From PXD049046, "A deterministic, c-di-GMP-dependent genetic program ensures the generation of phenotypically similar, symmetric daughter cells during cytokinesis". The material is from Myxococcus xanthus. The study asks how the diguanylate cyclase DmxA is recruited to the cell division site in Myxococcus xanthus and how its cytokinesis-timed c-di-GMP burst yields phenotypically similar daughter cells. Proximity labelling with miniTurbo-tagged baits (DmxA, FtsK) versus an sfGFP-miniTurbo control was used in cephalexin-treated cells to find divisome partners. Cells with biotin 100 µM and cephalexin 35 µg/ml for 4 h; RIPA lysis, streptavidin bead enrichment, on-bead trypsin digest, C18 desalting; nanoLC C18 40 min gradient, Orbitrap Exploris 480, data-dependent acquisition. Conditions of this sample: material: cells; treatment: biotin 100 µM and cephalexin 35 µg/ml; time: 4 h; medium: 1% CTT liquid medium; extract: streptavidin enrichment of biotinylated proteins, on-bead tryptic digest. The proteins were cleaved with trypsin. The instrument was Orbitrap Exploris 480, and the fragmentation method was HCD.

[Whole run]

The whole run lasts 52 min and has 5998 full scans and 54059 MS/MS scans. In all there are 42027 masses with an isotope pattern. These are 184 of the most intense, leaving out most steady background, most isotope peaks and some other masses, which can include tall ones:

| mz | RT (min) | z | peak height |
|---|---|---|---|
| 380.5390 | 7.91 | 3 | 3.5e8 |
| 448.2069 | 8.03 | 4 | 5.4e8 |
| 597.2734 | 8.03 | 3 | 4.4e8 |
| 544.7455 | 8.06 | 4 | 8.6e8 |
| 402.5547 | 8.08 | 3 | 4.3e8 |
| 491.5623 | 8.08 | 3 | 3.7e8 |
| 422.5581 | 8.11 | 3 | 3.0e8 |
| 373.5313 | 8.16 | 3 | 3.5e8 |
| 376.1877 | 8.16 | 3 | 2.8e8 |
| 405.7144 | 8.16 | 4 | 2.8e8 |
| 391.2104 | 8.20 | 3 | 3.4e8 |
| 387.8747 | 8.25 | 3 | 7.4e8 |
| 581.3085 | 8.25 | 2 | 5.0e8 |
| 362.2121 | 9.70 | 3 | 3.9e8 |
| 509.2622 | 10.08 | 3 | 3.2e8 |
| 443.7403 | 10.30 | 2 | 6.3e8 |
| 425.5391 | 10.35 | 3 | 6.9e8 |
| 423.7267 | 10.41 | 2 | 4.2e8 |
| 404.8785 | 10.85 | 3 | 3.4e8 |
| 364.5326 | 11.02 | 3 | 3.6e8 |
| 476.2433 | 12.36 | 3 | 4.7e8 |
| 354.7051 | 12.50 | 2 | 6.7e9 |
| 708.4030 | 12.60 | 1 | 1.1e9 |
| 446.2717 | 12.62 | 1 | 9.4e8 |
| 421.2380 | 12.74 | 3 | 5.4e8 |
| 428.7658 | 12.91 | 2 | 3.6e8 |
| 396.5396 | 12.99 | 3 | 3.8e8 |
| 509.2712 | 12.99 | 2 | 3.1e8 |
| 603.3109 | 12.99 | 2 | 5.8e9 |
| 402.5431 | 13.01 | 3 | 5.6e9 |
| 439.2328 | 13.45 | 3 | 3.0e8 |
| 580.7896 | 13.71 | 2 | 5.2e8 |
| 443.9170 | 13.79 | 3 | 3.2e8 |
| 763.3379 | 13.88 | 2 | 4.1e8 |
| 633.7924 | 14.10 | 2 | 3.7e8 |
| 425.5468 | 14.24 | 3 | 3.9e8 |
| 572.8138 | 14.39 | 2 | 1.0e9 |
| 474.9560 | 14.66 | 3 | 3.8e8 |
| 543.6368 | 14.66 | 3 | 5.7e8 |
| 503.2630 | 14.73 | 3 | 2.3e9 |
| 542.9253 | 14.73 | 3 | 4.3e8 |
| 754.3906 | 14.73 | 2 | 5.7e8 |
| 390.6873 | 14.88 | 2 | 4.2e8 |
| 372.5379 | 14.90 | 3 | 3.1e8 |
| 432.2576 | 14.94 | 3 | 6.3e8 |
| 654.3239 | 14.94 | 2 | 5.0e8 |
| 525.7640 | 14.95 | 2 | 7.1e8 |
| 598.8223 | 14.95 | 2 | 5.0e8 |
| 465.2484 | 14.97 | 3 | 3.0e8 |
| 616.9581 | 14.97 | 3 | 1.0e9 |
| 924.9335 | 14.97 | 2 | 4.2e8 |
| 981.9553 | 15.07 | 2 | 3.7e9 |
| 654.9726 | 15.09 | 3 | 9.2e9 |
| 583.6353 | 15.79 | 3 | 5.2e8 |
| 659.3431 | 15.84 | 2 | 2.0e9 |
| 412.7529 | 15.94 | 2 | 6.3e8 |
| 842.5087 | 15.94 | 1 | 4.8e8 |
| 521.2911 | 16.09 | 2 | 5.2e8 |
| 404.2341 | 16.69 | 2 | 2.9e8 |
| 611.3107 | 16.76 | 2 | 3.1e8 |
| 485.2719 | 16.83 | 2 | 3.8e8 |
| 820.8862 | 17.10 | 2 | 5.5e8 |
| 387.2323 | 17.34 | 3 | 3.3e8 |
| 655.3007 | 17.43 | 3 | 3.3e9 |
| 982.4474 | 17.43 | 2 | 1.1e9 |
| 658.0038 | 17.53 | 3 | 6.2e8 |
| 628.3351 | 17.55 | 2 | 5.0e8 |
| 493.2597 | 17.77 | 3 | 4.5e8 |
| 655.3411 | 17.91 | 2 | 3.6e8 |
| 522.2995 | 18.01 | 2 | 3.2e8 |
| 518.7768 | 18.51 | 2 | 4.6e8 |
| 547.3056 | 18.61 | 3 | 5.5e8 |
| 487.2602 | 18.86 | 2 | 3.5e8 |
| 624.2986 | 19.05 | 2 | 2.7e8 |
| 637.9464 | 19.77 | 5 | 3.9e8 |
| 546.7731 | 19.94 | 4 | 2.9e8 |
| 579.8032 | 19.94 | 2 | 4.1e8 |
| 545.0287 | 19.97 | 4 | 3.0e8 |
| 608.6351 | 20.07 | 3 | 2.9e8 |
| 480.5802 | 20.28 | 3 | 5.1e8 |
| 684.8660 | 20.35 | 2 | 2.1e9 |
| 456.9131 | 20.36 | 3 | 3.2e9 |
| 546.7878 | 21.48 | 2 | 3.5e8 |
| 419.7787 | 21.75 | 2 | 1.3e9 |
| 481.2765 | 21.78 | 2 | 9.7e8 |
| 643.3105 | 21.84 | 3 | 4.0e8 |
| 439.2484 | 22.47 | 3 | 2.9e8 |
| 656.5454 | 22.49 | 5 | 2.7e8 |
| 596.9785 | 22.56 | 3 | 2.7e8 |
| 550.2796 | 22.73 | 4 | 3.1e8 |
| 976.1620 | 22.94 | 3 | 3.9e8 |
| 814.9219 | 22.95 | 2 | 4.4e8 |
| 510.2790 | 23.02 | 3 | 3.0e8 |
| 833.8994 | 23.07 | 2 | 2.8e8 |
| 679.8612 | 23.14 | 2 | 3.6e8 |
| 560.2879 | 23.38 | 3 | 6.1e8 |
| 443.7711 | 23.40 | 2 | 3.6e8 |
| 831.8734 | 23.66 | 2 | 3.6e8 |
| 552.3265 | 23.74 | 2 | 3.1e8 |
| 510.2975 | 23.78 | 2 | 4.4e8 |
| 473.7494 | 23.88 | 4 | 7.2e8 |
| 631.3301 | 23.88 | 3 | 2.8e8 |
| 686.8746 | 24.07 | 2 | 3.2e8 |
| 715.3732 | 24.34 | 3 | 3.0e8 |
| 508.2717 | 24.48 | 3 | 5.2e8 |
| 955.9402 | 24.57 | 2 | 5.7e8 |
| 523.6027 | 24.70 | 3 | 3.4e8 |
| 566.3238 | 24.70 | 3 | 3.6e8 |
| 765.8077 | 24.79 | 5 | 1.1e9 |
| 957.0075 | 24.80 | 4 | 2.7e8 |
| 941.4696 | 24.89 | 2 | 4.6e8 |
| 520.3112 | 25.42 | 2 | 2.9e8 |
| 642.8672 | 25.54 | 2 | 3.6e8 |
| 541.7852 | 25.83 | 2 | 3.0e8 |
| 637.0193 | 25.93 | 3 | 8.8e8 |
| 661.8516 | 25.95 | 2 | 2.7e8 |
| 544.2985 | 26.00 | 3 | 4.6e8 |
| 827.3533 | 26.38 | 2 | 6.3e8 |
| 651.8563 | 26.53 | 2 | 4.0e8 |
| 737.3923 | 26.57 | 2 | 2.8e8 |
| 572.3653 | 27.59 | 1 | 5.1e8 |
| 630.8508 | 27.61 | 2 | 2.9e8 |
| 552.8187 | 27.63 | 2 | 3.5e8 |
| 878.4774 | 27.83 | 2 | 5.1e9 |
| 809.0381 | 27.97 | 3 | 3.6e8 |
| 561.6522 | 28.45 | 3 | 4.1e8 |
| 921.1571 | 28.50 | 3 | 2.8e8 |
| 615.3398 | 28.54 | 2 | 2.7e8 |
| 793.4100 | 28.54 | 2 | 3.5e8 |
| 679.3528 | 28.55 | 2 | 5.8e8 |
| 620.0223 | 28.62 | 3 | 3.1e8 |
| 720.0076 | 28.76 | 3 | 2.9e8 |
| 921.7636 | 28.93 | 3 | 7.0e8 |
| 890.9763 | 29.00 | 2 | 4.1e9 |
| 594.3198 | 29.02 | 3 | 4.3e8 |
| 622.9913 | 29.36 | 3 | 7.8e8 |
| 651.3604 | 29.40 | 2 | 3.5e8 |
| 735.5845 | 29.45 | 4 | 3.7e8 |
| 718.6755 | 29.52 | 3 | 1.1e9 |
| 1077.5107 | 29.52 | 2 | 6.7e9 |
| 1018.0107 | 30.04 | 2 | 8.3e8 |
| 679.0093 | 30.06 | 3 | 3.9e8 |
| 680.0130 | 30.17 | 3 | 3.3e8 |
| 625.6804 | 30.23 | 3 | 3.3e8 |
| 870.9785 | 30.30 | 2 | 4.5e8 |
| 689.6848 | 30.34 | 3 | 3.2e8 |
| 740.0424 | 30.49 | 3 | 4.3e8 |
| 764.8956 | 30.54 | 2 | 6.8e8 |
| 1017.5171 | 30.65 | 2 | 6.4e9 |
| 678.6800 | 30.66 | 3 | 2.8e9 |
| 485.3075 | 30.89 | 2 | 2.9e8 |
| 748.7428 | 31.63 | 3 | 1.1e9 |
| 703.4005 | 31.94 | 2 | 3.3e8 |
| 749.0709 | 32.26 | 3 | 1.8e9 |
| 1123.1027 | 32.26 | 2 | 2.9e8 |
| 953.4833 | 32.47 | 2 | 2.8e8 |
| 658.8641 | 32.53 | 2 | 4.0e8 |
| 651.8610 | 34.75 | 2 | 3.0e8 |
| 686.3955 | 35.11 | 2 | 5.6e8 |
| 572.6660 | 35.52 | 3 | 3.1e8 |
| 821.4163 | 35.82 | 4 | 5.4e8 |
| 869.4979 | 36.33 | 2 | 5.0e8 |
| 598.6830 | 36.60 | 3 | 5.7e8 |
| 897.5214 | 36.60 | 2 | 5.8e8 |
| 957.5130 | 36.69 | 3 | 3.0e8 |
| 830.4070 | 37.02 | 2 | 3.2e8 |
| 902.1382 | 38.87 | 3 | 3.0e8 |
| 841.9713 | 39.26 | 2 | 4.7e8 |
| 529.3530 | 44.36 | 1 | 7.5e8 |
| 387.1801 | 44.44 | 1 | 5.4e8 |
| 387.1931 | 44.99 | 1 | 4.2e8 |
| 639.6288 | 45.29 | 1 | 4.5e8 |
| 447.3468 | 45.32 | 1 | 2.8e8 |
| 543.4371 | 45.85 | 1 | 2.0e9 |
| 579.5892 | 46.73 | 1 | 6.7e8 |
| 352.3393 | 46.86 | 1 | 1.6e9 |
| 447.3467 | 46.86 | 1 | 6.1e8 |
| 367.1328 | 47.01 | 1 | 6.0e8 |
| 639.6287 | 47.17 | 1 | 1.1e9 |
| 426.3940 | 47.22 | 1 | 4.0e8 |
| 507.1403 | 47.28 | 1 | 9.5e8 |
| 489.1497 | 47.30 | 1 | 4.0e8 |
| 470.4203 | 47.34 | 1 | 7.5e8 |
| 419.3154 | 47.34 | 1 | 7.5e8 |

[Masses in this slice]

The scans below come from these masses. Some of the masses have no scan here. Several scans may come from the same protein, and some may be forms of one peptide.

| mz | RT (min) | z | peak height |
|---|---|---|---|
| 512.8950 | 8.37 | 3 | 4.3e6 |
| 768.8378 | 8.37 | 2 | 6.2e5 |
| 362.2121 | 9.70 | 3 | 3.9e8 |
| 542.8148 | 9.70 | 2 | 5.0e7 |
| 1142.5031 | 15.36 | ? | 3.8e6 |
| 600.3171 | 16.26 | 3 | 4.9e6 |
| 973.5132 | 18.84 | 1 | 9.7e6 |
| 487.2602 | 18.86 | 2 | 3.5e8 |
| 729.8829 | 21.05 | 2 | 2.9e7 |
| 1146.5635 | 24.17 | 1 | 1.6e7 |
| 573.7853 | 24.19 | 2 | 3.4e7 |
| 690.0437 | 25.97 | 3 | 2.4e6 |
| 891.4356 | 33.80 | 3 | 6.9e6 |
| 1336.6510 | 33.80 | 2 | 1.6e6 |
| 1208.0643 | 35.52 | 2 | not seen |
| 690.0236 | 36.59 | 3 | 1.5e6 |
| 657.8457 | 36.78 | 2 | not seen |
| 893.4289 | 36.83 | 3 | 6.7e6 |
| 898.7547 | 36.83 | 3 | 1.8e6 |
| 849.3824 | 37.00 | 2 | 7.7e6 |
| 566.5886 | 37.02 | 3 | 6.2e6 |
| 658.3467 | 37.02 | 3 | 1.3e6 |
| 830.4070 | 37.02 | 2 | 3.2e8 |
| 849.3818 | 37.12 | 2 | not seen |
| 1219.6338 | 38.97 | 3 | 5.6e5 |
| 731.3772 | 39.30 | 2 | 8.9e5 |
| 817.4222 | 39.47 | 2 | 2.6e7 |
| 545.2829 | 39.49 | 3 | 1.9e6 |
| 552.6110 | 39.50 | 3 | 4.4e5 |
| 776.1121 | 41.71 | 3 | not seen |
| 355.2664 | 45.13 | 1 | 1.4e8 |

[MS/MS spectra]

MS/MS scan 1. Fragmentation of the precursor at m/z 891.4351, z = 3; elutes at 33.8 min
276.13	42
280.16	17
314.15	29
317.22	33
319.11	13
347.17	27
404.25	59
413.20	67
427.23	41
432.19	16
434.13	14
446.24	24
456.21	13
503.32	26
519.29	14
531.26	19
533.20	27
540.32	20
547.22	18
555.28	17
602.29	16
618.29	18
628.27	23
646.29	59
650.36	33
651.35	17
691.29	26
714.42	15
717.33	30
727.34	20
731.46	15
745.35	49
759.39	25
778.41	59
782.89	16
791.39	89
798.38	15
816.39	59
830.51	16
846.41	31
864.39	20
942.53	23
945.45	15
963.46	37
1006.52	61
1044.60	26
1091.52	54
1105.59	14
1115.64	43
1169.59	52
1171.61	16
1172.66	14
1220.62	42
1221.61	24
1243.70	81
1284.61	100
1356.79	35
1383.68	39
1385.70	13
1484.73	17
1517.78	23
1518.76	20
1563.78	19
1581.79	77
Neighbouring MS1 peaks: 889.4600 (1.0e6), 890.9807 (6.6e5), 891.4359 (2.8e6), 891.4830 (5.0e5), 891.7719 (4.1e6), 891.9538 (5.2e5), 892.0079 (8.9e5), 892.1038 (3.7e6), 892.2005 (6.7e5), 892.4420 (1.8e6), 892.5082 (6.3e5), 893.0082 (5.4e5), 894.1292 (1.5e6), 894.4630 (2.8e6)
Identified fragments:
internal FQ: 276.13
y3+: 317.22
internal TGC[Carbamidomethyl]: 319.11
internal AFQ: 347.17
y4+: 404.25
internal PTVD: 413.20
internal TGC[Carbamidomethyl]I: 432.19
internal DTGC[Carbamidomethyl]: 434.13
y5+: 503.32
b5+: 533.20
a6+: 618.29
b6-H2O+: 628.27
b6+: 646.29
y6+: 650.36
internal PTVDYD: 691.29
y7-CH4SO+: 714.42
b7-H2O+: 727.34
b7+: 745.35
y7+: 778.41
y14-NH3++: 782.89
y14++: 791.39
b8-H2O+: 798.38
b8+: 816.39
y15-H2O++: 846.41
y9-CH4SO+: 942.53
b9-H2O+: 945.45
b9+: 963.46
y9+: 1006.52
b10+: 1091.52
y10-CH4SO+: 1105.59
y10+: 1169.59
y11-CH4SO+: 1220.62
y11+: 1284.61
y12+: 1383.68
y13+: 1484.73
y14-CH4SO+: 1517.78
y14-H2O+: 1563.78
y14+: 1581.79
Top hit: VDTGC[Carbamidomethyl]IVAFQPTVDYDIQM[Oxidation]VSGIK, 0.99

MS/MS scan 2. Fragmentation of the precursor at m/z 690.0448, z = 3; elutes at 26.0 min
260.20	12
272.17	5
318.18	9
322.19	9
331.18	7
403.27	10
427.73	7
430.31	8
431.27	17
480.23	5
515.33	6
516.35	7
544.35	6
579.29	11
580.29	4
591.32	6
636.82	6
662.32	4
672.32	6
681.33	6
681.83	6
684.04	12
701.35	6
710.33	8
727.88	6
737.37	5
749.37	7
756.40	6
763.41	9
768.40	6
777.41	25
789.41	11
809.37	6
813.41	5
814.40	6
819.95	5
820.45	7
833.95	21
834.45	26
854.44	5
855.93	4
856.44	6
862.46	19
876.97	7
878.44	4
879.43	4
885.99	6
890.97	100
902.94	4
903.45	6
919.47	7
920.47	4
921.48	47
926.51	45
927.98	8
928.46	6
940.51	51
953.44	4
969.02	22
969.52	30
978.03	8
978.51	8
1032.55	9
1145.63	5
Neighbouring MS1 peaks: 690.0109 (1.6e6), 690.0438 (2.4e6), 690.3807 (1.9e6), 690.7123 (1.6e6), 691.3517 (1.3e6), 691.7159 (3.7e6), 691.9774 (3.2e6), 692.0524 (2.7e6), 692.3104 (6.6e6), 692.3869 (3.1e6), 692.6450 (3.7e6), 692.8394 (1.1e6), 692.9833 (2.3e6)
Identified fragments:
parent-H2O+++: 684.04
b16-H2O++: 768.40
b16++: 777.41
b17++: 833.95
b17++ isotope: 834.45
b18++: 862.46
b19++: 890.97
y20++: 921.48
b20++: 940.51
b21++: 969.02
b21++ isotope: 969.52
y21++: 978.03
Top hit: ILSASRPGGARDEGSVLGGVGL, 0.90

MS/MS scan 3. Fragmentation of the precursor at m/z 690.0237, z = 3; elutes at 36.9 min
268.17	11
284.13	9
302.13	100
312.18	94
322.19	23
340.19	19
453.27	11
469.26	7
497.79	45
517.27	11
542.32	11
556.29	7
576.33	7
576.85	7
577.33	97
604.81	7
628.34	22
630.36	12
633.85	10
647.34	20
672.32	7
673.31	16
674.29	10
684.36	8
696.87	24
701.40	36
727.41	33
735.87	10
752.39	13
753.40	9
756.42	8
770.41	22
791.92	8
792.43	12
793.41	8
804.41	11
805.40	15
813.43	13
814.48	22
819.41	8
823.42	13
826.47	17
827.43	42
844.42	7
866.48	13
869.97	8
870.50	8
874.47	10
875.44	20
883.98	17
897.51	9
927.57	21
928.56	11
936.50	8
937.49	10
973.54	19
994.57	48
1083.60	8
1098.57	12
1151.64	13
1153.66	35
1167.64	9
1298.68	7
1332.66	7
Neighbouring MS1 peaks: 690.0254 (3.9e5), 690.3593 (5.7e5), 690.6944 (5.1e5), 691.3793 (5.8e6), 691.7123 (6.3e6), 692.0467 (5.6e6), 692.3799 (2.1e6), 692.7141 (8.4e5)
Identified fragments:
y3-H2O+: 284.13
y3+: 302.13
b3+: 322.19
internal LPE: 340.19
b4+: 469.26
b5+: 556.29
b12++: 647.34
parent-NH3+++: 684.36
b13++: 696.87
b14++: 770.41
b15++: 827.43
y8+: 874.47
b16++: 883.98
Top hit: AIHFSLGFSHPVVFNLPEG, 0.99

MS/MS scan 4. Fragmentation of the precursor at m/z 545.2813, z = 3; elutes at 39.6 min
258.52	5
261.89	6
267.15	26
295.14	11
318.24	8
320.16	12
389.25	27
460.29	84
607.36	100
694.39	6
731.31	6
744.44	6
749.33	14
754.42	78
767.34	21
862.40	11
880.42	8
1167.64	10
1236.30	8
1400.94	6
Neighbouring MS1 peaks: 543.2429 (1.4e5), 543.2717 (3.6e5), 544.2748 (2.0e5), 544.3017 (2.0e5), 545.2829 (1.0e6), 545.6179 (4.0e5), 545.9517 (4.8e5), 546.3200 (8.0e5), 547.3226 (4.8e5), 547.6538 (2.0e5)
Identified fragments:
internal FF-CO: 267.15
internal FF: 295.14
b3+: 320.16
y3+: 389.25
y4+: 460.29
y5+: 607.36
b8-H2O+: 749.33
y6+: 754.42
b8+: 767.34
b9-H2O+: 862.40
b9+: 880.42
Top hit: TAFFGGEGLFFATLR, 0.90

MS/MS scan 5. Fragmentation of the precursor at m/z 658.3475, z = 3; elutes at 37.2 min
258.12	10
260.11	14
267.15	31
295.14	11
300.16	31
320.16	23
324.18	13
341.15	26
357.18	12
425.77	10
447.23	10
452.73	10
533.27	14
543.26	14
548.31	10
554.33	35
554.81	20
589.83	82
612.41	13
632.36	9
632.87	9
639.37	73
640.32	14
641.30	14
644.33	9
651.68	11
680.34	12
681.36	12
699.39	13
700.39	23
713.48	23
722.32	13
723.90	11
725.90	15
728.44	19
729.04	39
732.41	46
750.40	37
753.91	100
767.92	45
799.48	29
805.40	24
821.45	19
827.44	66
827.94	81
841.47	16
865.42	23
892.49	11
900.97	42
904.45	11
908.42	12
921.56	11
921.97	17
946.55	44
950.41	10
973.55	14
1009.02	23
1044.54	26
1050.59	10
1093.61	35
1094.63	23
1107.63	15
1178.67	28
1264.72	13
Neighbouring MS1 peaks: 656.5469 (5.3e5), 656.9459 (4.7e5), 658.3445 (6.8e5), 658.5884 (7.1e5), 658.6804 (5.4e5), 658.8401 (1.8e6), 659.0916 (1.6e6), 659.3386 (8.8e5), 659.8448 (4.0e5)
Against scan 4, the neutral mass is about 339.20 Da heavier. Recurring here: that scan's b3+. Shifted by that mass: that scan's y3+ to 728.44 (y7+ here), y4+ to 799.48 (y8+ here), y5+ to 946.55 (y9+ here), y6+ to 1093.61 (y10+ here).
Identified fragments:
internal EGL: 300.16
b3+: 320.16
y12++: 632.36
y7+: 728.44
y15++: 753.91
y8+: 799.48
y16++: 827.44
y16++ isotope: 827.94
y17++: 900.97
y9+: 946.55
y10+: 1093.61
Top hit: TAFFGGEGLFFATLRGPGK, 0.90

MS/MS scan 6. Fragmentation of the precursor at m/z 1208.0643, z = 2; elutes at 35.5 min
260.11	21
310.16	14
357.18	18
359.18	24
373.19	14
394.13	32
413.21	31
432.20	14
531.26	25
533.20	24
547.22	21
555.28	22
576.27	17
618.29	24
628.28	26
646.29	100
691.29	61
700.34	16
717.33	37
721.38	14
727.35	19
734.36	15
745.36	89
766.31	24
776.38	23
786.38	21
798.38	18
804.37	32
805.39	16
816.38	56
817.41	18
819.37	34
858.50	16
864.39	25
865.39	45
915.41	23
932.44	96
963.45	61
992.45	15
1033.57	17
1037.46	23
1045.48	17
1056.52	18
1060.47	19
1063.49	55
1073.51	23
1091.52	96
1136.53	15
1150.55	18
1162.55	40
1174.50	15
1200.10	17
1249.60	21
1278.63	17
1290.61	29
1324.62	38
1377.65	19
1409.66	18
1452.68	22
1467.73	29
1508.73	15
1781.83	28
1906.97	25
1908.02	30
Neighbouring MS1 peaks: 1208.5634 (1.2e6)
Relative to scan 1, the neutral mass is about 257.17 Da lighter. Shared peaks include that scan's b5+, b6+, b7+, b8+, b9+ and b10+. Moved by the same mass: scan 1's y14+ to 1324.62 (y12+ here).
Identified fragments:
internal DIQ: 357.18
internal QMV: 359.18
internal C[Carbamidomethyl]IV: 373.19
internal DYD: 394.13
internal PTVD: 413.21
b5+: 533.20
internal PTVDY: 576.27
a6+: 618.29
b6-H2O+: 628.28
b6+: 646.29
internal PTVDYD: 691.29
b7-H2O+: 727.35
b7+: 745.36
b8-H2O+: 798.38
b8+: 816.38
b9+: 963.45
b10-H2O+: 1073.51
b10+: 1091.52
y12+: 1324.62
y13+: 1452.68
b16+: 1781.83
Top hit: VDTGC[Carbamidomethyl]IVAFQPTVDYDIQMVSG, 0.90

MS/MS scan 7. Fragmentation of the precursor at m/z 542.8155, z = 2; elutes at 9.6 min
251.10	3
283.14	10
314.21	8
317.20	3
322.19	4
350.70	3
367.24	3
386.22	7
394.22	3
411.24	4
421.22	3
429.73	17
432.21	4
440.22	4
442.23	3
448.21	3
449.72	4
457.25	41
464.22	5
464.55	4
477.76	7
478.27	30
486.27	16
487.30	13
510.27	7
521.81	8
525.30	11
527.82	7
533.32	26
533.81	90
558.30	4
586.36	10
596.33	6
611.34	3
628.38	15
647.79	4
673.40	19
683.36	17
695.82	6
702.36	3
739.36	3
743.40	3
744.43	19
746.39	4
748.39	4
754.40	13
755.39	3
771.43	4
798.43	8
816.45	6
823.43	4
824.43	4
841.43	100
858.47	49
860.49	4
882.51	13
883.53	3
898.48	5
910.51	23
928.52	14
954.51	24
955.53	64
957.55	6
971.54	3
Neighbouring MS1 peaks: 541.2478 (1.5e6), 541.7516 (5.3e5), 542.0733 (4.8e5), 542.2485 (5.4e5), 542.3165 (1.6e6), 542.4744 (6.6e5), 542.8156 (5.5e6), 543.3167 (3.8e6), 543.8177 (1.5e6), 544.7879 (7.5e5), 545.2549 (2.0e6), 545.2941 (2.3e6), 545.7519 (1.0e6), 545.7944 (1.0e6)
Identified fragments:
internal PGGA: 283.14
b3+: 314.21
y7++: 350.70
b4-H2O+: 367.24
b9-H2O++: 411.24
y9-NH3++: 421.22
y9++: 429.73
y5-NH3+: 440.22
y5+: 457.25
y10-NH3++: 477.76
y10++: 486.27
parent-H2O++: 533.81
y6-NH3+: 596.33
b6-NH3+: 611.34
b6+: 628.38
y7-NH3+: 683.36
y8-NH3+: 754.40
y8+: 771.43
y9-NH3+: 841.43
y9+: 858.47
a10+: 882.51
b10+: 910.51
y10-NH3+: 954.51
y10+: 971.54
Top hit: ILSASRPGGAR, 0.99

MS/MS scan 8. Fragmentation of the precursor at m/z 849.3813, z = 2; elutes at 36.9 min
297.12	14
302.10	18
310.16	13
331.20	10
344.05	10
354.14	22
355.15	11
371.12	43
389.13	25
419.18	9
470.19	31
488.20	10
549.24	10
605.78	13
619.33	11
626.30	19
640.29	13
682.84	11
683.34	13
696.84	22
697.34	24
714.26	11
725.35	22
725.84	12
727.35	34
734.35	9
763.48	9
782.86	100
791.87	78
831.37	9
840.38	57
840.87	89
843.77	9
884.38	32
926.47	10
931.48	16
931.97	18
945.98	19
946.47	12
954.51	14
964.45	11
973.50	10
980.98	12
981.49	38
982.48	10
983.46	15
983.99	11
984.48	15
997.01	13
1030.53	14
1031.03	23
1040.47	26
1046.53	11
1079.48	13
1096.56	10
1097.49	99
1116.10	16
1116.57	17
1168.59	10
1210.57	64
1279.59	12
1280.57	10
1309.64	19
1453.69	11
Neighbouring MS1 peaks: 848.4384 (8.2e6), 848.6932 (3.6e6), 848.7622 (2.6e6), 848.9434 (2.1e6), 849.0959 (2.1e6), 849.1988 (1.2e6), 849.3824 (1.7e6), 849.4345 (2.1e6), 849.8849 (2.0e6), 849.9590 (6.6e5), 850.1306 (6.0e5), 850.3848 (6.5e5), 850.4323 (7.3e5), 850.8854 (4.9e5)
Identified fragments:
b3+: 302.10
y3+: 344.05
b4-H2O+: 371.12
b4+: 389.13
b5-H2O+: 470.19
b5+: 488.20
b7-H2O+: 640.29
y7+: 714.26
parent-H2O++: 840.38
parent-NH3++: 840.87
y9+: 884.38
y11+: 1040.47
y12-H2O+: 1079.48
y12+: 1097.49
y13+: 1210.57
y14+: 1309.64
y16+: 1453.69
Top hit: DEGSVLGGVGLGSLLGDD with a calcium ion in place of two protons (+37.947 Da) (unlocalised), 0.90

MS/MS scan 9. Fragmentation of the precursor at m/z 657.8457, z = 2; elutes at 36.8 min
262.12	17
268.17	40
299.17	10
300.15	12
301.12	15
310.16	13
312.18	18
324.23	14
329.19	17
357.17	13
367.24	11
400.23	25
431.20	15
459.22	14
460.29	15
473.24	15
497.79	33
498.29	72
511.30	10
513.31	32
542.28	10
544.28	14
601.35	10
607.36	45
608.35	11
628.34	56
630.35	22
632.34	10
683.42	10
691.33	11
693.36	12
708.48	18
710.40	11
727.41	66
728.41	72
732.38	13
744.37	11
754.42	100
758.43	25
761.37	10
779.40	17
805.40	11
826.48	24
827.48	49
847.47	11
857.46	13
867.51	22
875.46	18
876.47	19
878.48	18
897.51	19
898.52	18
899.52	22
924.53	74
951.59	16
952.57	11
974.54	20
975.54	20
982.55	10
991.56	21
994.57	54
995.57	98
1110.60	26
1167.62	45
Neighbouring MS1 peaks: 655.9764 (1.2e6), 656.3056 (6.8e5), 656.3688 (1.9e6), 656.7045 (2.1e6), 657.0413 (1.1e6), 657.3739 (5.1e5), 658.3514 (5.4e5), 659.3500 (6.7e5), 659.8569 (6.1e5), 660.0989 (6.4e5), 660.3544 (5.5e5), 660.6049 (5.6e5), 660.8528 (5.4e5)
Compared with scan 4, this peptide measures about 319.15 Da lighter. Recurring here: scan 4's y4+, y5+ and y6+.
Identified fragments:
b3+: 262.12
internal EGL: 300.15
internal GGEG: 301.12
y4+: 460.29
y5+: 607.36
y6+: 754.42
y7+: 867.51
y8+: 924.53
y10+: 1110.60
y11+: 1167.62
Top hit: FGGEGLFFATLR, 0.99

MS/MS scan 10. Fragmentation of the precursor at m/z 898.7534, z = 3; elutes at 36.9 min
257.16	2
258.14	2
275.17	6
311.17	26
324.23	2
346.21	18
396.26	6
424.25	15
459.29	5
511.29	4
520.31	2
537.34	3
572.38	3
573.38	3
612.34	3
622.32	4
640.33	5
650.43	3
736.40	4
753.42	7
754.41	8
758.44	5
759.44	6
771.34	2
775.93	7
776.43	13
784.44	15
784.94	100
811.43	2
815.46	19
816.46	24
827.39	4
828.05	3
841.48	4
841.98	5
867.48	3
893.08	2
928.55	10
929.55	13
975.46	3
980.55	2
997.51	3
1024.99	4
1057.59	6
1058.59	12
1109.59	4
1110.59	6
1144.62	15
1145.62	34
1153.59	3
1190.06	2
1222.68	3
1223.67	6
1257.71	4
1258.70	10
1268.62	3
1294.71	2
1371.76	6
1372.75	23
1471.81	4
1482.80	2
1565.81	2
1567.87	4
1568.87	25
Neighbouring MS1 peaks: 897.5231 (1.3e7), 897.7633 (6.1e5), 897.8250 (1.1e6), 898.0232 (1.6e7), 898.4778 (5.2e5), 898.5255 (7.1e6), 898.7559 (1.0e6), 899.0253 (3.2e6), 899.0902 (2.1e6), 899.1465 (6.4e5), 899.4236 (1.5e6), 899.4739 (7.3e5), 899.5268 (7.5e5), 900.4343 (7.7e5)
Identified fragments: none made
Top hit: unknown

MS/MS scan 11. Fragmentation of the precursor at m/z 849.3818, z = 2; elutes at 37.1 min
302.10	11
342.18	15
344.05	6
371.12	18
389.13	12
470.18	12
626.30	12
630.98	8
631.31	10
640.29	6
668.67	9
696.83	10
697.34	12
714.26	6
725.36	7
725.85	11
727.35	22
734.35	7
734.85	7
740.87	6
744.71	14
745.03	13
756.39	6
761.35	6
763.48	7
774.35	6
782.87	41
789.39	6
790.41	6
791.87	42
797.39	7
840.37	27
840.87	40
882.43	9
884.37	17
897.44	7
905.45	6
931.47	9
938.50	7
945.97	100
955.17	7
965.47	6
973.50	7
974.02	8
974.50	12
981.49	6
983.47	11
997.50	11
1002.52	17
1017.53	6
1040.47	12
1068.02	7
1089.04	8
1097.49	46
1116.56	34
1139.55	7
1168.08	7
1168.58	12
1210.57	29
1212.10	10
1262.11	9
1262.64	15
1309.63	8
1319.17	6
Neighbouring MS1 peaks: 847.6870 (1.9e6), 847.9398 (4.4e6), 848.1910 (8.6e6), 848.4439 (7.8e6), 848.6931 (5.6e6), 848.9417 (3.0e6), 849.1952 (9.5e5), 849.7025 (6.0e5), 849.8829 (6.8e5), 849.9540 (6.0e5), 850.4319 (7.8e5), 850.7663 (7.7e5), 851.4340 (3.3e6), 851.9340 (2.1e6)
Identified fragments:
b3+: 302.10
y3+: 344.05
b4-H2O+: 371.12
b4+: 389.13
b5-H2O+: 470.18
b7-H2O+: 640.29
y7+: 714.26
parent-H2O++: 840.37
parent-NH3++: 840.87
y9+: 884.37
y11+: 1040.47
y12+: 1097.49
y13+: 1210.57
y14+: 1309.63
Top hit: DEGSVLGGVGLGSLLGDD with a potassium ion in place of a proton (+37.956 Da) (unlocalised), 0.40 / something unlisted, 0.60

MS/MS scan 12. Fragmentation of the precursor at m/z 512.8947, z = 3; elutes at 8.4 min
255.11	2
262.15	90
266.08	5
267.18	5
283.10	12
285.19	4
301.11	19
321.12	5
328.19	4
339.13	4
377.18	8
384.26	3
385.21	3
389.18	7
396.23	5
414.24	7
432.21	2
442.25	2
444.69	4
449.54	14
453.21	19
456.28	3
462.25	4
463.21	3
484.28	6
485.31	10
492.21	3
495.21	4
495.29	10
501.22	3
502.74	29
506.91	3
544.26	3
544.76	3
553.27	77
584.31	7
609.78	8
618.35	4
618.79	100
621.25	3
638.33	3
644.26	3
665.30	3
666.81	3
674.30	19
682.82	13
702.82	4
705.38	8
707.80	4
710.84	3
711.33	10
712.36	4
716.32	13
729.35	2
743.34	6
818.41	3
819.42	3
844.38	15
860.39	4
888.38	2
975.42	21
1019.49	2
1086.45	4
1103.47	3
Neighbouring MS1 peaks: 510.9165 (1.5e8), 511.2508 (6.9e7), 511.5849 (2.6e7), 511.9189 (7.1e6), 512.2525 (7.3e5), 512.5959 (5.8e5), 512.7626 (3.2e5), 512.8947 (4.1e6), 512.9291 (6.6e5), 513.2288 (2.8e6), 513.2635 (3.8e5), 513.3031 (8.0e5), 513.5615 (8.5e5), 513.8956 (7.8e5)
Identified fragments:
y2+: 262.15
b3-H2O+: 283.10
b3+: 301.11
y3+: 377.18
y6++: 389.18
y7-NH3++: 444.69
y7++: 453.21
y4+: 492.21
y8++: 502.74
y9-H2O++: 544.26
y9-NH3++: 544.76
y9++: 553.27
y10-H2O++: 609.78
y10++: 618.79
y5+: 621.25
y11-NH3++: 674.30
y11++: 682.82
y12-NH3++: 702.82
y7-NH3+: 888.38
Top hit: DGQMTVQREDDSR, 0.99

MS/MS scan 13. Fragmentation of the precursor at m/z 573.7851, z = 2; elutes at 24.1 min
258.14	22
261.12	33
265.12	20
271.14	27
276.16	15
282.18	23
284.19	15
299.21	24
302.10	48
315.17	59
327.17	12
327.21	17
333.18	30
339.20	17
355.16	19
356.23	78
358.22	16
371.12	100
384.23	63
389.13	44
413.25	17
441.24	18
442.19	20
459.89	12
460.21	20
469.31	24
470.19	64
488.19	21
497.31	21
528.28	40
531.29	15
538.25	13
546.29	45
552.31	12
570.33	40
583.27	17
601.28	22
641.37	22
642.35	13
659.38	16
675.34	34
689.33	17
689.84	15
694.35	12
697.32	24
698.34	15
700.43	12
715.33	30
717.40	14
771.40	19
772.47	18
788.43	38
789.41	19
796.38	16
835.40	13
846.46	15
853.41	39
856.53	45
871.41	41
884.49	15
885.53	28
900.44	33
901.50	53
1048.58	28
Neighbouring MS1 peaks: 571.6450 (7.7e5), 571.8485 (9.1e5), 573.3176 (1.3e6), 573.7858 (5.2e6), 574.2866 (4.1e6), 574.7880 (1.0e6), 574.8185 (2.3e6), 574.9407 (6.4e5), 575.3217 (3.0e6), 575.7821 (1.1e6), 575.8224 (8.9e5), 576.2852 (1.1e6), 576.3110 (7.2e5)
Against scan 8, this peptide measures about 551.19 Da lighter. The peaks in common include scan 8's b3+, b4+ and b5+. Shifted by that mass: that scan's y9+ to 333.18 (y4+ here), y12+ to 546.29 (y7+ here), y13+ to 659.38 (y8+ here).
Identified fragments:
y3-H2O+: 258.14
internal GGVG: 271.14
y3+: 276.16
b3+: 302.10
y4-H2O+: 315.17
y4+: 333.18
b4-H2O+: 371.12
b4+: 389.13
b5-H2O+: 470.19
b5+: 488.19
y7-H2O+: 528.28
y7+: 546.29
b6-H2O+: 583.27
b6+: 601.28
y8+: 659.38
b8-H2O+: 697.32
b8+: 715.33
b9-H2O+: 796.38
b10-H2O+: 853.41
b10+: 871.41
y11-H2O+: 884.49
Top hit: DEGSVLGGVGLGS, 0.99

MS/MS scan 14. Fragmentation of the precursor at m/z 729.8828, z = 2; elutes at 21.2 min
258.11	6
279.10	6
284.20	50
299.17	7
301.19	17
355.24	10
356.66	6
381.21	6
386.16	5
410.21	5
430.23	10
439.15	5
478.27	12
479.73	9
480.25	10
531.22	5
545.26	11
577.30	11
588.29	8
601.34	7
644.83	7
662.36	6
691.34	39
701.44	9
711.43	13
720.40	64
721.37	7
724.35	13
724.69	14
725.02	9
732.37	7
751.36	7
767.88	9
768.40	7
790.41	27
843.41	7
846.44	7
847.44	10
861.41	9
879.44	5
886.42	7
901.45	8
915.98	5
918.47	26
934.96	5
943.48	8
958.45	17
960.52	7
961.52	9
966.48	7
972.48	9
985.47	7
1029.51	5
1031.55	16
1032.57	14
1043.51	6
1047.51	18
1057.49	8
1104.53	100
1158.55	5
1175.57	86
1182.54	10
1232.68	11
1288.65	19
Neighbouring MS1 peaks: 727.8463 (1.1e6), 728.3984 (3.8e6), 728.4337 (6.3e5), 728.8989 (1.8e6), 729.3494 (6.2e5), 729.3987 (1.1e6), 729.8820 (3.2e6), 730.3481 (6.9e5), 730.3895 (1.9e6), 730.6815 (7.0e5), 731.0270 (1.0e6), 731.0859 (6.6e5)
Identified fragments:
internal EQ: 258.11
b3+: 284.20
y3+: 301.19
b4+: 355.24
internal AGEQ: 386.16
y4+: 430.23
y5+: 577.30
y11++: 588.29
y12++: 644.83
y6+: 691.34
parent-NH3++: 721.37
y7+: 790.41
y8-NH3+: 901.45
y8+: 918.47
y9+: 1047.51
y10+: 1104.53
y11+: 1175.57
y12+: 1288.65
Top hit: AVIAGEQVNFEGPK, 0.99

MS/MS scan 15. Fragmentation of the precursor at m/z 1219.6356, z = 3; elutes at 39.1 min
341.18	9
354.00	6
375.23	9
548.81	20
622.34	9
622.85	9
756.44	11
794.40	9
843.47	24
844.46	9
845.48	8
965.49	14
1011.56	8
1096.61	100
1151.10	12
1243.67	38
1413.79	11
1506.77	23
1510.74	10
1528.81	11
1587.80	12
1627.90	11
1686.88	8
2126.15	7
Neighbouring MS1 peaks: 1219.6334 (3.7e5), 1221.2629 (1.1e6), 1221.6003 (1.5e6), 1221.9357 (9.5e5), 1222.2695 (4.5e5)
Identified fragments:
internal PGVS: 341.18
y3+: 375.23
y11++: 548.81
y12++: 622.34
y7+: 756.44
b15++: 794.40
y8+: 843.47
b19++: 965.49
y11+: 1096.61
y12+: 1243.67
y14+: 1413.79
y15+: 1528.81
b15+: 1587.80
y16+: 1627.90
b16+: 1686.88
Top hit: FLTEADDATTRPVAVVGADVVDGLFPGVSPVGQSIR isolated at M+1, 0.90

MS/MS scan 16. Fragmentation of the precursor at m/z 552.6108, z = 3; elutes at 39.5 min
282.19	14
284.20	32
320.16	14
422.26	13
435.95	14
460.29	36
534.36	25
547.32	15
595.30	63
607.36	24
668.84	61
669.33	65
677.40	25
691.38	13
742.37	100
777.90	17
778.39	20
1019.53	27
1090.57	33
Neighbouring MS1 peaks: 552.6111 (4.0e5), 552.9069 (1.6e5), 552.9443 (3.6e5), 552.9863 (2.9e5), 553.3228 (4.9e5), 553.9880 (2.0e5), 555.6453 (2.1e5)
Identified fragments:
b3+: 320.16
y4+: 460.29
y11++: 595.30
y5+: 607.36
y12++: 668.84
y13++: 742.37
y14++: 777.90
y14++ isotope: 778.39
Top hit: TAFFGGEGLFFATLR with a sodium ion in place of a proton (+21.982 Da) (unlocalised), 0.40 / something unlisted, 0.60

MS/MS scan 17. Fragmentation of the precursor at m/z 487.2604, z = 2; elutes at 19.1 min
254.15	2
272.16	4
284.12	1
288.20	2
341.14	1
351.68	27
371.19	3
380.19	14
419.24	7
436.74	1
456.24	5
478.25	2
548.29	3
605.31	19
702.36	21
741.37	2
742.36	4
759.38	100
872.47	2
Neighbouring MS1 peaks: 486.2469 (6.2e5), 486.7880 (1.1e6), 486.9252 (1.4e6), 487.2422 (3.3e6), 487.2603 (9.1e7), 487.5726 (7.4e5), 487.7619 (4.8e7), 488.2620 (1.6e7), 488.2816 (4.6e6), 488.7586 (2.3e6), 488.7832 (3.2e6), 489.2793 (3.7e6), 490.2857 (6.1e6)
Identified fragments:
b3-H2O+: 254.15
b3+: 272.16
internal PGE: 284.12
y2+: 288.20
internal GPGE: 341.14
y6++: 351.68
y7-H2O++: 371.19
y7++: 380.19
y3+: 419.24
y8++: 436.74
parent-H2O++: 478.25
y4+: 548.29
y5+: 605.31
y6+: 702.36
y7-H2O+: 741.37
y7-NH3+: 742.36
y7+: 759.38
y8+: 872.47
Top hit: TLGPGEMLR, 0.99

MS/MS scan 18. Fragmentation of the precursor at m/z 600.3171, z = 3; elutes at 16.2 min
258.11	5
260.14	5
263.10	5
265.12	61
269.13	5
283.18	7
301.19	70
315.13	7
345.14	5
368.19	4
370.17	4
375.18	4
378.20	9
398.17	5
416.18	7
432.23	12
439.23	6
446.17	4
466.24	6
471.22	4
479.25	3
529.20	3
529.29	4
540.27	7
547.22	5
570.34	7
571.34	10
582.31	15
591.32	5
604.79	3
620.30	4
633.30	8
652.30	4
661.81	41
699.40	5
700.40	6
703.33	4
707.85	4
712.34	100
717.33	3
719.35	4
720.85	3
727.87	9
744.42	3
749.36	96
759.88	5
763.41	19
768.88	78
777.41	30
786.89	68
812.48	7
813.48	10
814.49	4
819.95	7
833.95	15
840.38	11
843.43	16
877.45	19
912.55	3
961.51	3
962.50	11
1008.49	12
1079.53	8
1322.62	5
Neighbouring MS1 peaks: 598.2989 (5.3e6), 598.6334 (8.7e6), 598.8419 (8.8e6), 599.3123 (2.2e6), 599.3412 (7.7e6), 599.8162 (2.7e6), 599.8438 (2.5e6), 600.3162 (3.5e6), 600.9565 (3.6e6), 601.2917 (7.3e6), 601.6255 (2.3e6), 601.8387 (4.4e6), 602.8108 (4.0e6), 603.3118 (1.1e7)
Compared with scan 2, this peptide measures about 269.18 Da lighter. Recurring here: that scan's b16++ and b17++. Moved by the same mass, divided by the ion's charge: scan 2's b18++ to 727.87 (b15++ here), y20++ to 786.89 (y17++ here), y21++ to 843.43 (y18++ here).
Identified fragments:
b12++: 591.32
y15++: 707.85
b15-NH3++: 719.35
b15++: 727.87
b16++: 777.41
y17++: 786.89
b17++: 833.95
y18++: 843.43
Top hit: ILSASRPGGARDEGSVLGG, 0.90

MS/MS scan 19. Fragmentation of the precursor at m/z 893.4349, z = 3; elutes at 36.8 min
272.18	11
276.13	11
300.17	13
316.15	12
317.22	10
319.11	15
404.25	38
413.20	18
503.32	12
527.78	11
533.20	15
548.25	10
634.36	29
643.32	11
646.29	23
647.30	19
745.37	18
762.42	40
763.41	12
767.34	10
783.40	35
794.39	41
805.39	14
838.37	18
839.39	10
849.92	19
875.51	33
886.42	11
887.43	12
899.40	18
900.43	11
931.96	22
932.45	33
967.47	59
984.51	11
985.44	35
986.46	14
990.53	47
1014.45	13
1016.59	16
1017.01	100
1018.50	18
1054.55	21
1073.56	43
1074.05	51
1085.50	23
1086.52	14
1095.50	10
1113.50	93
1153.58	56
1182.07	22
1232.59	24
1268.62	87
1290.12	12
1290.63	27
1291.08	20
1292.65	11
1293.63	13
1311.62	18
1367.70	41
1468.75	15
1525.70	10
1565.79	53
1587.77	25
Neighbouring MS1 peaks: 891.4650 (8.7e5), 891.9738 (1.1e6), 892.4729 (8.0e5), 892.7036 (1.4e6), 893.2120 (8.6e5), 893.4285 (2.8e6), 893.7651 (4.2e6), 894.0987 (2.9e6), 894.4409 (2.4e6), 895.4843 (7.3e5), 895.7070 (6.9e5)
Identified fragments: none made
Top hit: none found

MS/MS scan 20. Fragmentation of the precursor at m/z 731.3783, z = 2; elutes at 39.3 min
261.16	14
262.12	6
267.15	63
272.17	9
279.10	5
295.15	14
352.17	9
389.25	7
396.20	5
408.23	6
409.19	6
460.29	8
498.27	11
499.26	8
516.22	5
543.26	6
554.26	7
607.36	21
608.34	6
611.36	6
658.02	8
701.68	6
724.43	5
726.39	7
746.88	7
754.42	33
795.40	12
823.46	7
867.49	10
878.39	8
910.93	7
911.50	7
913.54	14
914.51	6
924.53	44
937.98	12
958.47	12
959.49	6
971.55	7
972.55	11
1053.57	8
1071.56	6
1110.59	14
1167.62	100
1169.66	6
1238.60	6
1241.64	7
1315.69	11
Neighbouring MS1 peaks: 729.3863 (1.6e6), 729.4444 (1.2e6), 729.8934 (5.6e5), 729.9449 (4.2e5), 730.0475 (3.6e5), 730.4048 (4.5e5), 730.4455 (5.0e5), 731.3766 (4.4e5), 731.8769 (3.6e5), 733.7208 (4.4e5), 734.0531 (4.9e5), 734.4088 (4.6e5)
Compared with scan 9, this peptide measures about 147.07 Da heavier. Shared peaks include that scan's y4+, y5+, y6+, y7+, y8+, y10+ and y11+. Shifted by that mass: that scan's b3+ to 409.19 (b4+ here).
Identified fragments:
internal LF: 261.16
internal FGG: 262.12
a2+: 267.15
b2+: 295.15
b3+: 352.17
y3+: 389.25
internal LFF: 408.23
b4+: 409.19
y4+: 460.29
y5+: 607.36
y6+: 754.42
y7+: 867.49
y8+: 924.53
y9+: 1053.57
y10+: 1110.59
y11+: 1167.62
Top hit: FFGGEGLFFATLR, 0.99

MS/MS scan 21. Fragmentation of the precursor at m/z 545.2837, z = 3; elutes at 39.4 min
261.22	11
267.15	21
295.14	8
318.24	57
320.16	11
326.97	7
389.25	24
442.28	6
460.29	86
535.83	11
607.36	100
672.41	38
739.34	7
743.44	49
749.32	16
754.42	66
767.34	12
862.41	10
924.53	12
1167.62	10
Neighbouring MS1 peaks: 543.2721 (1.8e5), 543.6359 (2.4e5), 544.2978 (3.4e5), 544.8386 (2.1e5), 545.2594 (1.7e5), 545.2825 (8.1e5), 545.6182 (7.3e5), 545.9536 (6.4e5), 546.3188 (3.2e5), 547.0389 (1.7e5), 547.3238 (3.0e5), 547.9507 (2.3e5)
The same precursor as scan 4 and at about the same time. The peaks in common include that scan's b3+, b8+, y3+, y4+, y5+ and y6+.
Identified fragments:
b3+: 320.16
y3+: 389.25
y4-H2O+: 442.28
y4+: 460.29
y5+: 607.36
a8+: 739.34
b8-H2O+: 749.32
y6+: 754.42
b8+: 767.34
b9-H2O+: 862.41
y8+: 924.53
y11+: 1167.62
Top hit: TAFFGGEGLFFATLR, 0.99

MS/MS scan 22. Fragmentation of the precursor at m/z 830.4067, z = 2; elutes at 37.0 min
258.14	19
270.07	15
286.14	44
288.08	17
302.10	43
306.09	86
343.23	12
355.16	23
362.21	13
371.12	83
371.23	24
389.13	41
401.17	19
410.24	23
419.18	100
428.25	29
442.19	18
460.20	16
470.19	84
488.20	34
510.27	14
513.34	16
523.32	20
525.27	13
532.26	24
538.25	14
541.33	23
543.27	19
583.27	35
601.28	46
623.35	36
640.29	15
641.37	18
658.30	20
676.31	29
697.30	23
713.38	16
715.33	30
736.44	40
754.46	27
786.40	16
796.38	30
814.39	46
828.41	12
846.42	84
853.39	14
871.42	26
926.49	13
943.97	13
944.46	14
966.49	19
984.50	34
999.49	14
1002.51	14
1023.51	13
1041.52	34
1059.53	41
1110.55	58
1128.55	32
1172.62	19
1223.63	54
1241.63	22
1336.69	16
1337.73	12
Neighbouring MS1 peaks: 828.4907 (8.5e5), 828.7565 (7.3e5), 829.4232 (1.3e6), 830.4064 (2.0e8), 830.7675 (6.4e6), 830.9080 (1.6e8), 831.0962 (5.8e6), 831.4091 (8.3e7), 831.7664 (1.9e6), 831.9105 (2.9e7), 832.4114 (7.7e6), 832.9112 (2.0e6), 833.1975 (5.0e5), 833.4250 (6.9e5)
Compared with scan 8, this peptide measures about 37.95 Da lighter. Shared peaks include scan 8's b3+, b4+ and b5+. Moved by the same mass: that scan's y3+ to 306.09, y7+ to 676.31, y9+ to 846.42, y11+ to 1002.51, y12+ to 1059.53.
Identified fragments:
internal LGS: 258.14
internal LGD: 286.14
y3-H2O+: 288.08
b3+: 302.10
y3+: 306.09
b4-H2O+: 371.12
internal LGSL: 371.23
b4+: 389.13
y4-H2O+: 401.17
y4+: 419.18
a5+: 460.20
b5-H2O+: 470.19
b5+: 488.20
y5+: 532.26
b6-H2O+: 583.27
b6+: 601.28
b7-H2O+: 640.29
b7+: 658.30
y7+: 676.31
b8+: 715.33
a9+: 786.40
b9-H2O+: 796.38
b9+: 814.39
y9-H2O+: 828.41
y9+: 846.42
b10+: 871.42
b11-H2O+: 966.49
b11+: 984.50
y11+: 1002.51
b12-H2O+: 1023.51
b12+: 1041.52
y12+: 1059.53
b13-H2O+: 1110.55
b13+: 1128.55
y13+: 1172.62
b14-H2O+: 1223.63
b14+: 1241.63
Top hit: DEGSVLGGVGLGSLLGDD, 0.99

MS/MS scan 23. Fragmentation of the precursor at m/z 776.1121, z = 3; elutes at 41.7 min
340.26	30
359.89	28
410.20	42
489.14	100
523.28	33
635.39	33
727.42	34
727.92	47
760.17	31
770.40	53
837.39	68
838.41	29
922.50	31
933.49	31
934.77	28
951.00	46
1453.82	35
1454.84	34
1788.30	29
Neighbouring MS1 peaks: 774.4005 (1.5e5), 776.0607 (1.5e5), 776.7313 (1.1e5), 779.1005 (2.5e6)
Identified fragments: none made
Top hit: unidentified

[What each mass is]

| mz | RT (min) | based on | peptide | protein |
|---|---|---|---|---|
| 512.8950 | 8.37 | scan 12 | DGQMTVQREDDSR | rplF |
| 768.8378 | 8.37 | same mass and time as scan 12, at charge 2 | DGQMTVQREDDSR | rplF |
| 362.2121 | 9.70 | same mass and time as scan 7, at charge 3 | ILSASRPGGAR | TIGR00266 family protein (Q1DF90) |
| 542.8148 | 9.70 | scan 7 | ILSASRPGGAR | TIGR00266 family protein (Q1DF90) |
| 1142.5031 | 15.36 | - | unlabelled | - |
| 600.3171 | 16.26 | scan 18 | ILSASRPGGARDEGSVLGG | TIGR00266 family protein (Q1DF90) |
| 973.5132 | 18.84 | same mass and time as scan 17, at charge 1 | TLGPGEMLR | TIGR00266 family protein (Q1DF90) |
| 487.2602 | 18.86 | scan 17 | TLGPGEMLR | TIGR00266 family protein (Q1DF90) |
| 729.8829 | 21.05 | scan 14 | AVIAGEQVNFEGPK | rplF |
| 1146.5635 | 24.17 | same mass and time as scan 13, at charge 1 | DEGSVLGGVGLGS | TIGR00266 family protein (Q1DF90) |
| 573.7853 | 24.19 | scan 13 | DEGSVLGGVGLGS | TIGR00266 family protein (Q1DF90) |
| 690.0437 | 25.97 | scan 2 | ILSASRPGGARDEGSVLGGVGL | TIGR00266 family protein (Q1DF90) |
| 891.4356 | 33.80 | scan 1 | VDTGC[Carbamidomethyl]IVAFQPTVDYDIQM[Oxidation]VSGIK | TIGR00266 family protein (Q1DF90) |
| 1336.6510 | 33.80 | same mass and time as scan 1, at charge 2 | VDTGC[Carbamidomethyl]IVAFQPTVDYDIQM[Oxidation]VSGIK | TIGR00266 family protein (Q1DF90) |
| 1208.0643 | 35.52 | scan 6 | VDTGC[Carbamidomethyl]IVAFQPTVDYDIQMVSG | TIGR00266 family protein (Q1DF90) |
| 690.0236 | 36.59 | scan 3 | AIHFSLGFSHPVVFNLPEG | rplF |
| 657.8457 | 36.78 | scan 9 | FGGEGLFFATLR | TIGR00266 family protein (Q1DF90) |
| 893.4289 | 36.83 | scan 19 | unlabelled | - |
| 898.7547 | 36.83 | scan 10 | unlabelled | - |
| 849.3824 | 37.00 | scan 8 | DEGSVLGGVGLGSLLGDD with a calcium ion in place of two protons (+37.947 Da) (unlocalised) | TIGR00266 family protein (Q1DF90) |
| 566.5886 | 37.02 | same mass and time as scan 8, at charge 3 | DEGSVLGGVGLGSLLGDD and a calcium ion in place of two protons (+37.947 Da), position not fixed by the fragments | TIGR00266 family protein (Q1DF90) |
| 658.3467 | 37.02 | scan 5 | TAFFGGEGLFFATLRGPGK | TIGR00266 family protein (Q1DF90) |
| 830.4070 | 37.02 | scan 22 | DEGSVLGGVGLGSLLGDD | TIGR00266 family protein (Q1DF90) |
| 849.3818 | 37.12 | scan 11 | DEGSVLGGVGLGSLLGDD plus a potassium ion in place of a proton (+37.956 Da), site not determined (only a guess) | TIGR00266 family protein (Q1DF90), if the peptide is right |
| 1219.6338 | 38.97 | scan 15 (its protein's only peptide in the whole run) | FLTEADDATTRPVAVVGADVVDGLFPGVSPVGQSIR isolated at M+1 | FtsX-like permease family protein (A0A7Y4MUK7) (rests on one peptide) |
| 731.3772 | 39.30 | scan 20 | FFGGEGLFFATLR | TIGR00266 family protein (Q1DF90) |
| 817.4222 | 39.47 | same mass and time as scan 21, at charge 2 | TAFFGGEGLFFATLR | TIGR00266 family protein (Q1DF90) |
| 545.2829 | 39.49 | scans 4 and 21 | TAFFGGEGLFFATLR | TIGR00266 family protein (Q1DF90) |
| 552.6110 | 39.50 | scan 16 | TAFFGGEGLFFATLR + a sodium ion in place of a proton (+21.982 Da) (site open) (only a guess) | TIGR00266 family protein (Q1DF90), if the peptide is right |
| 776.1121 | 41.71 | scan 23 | unlabelled | - |
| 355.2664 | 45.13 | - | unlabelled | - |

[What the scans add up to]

- Scans 1, 2, 4, 5, 6, 7, 8, 9, 13, 17, 18, 20, 21 and 22: 12 peptides of TIGR00266 family protein (MXAN_0412, Q1DF90). These scans cover residues 171-222 and 237-265 of its 265 residues. Scans 11 and 16 may belong here too.
- Scans 3, 12 and 14: 3 peptides of Large ribosomal subunit protein uL6 (rplF, Q1D760). These scans cover residues 17-30, 47-59 and 102-120 of its 188 residues.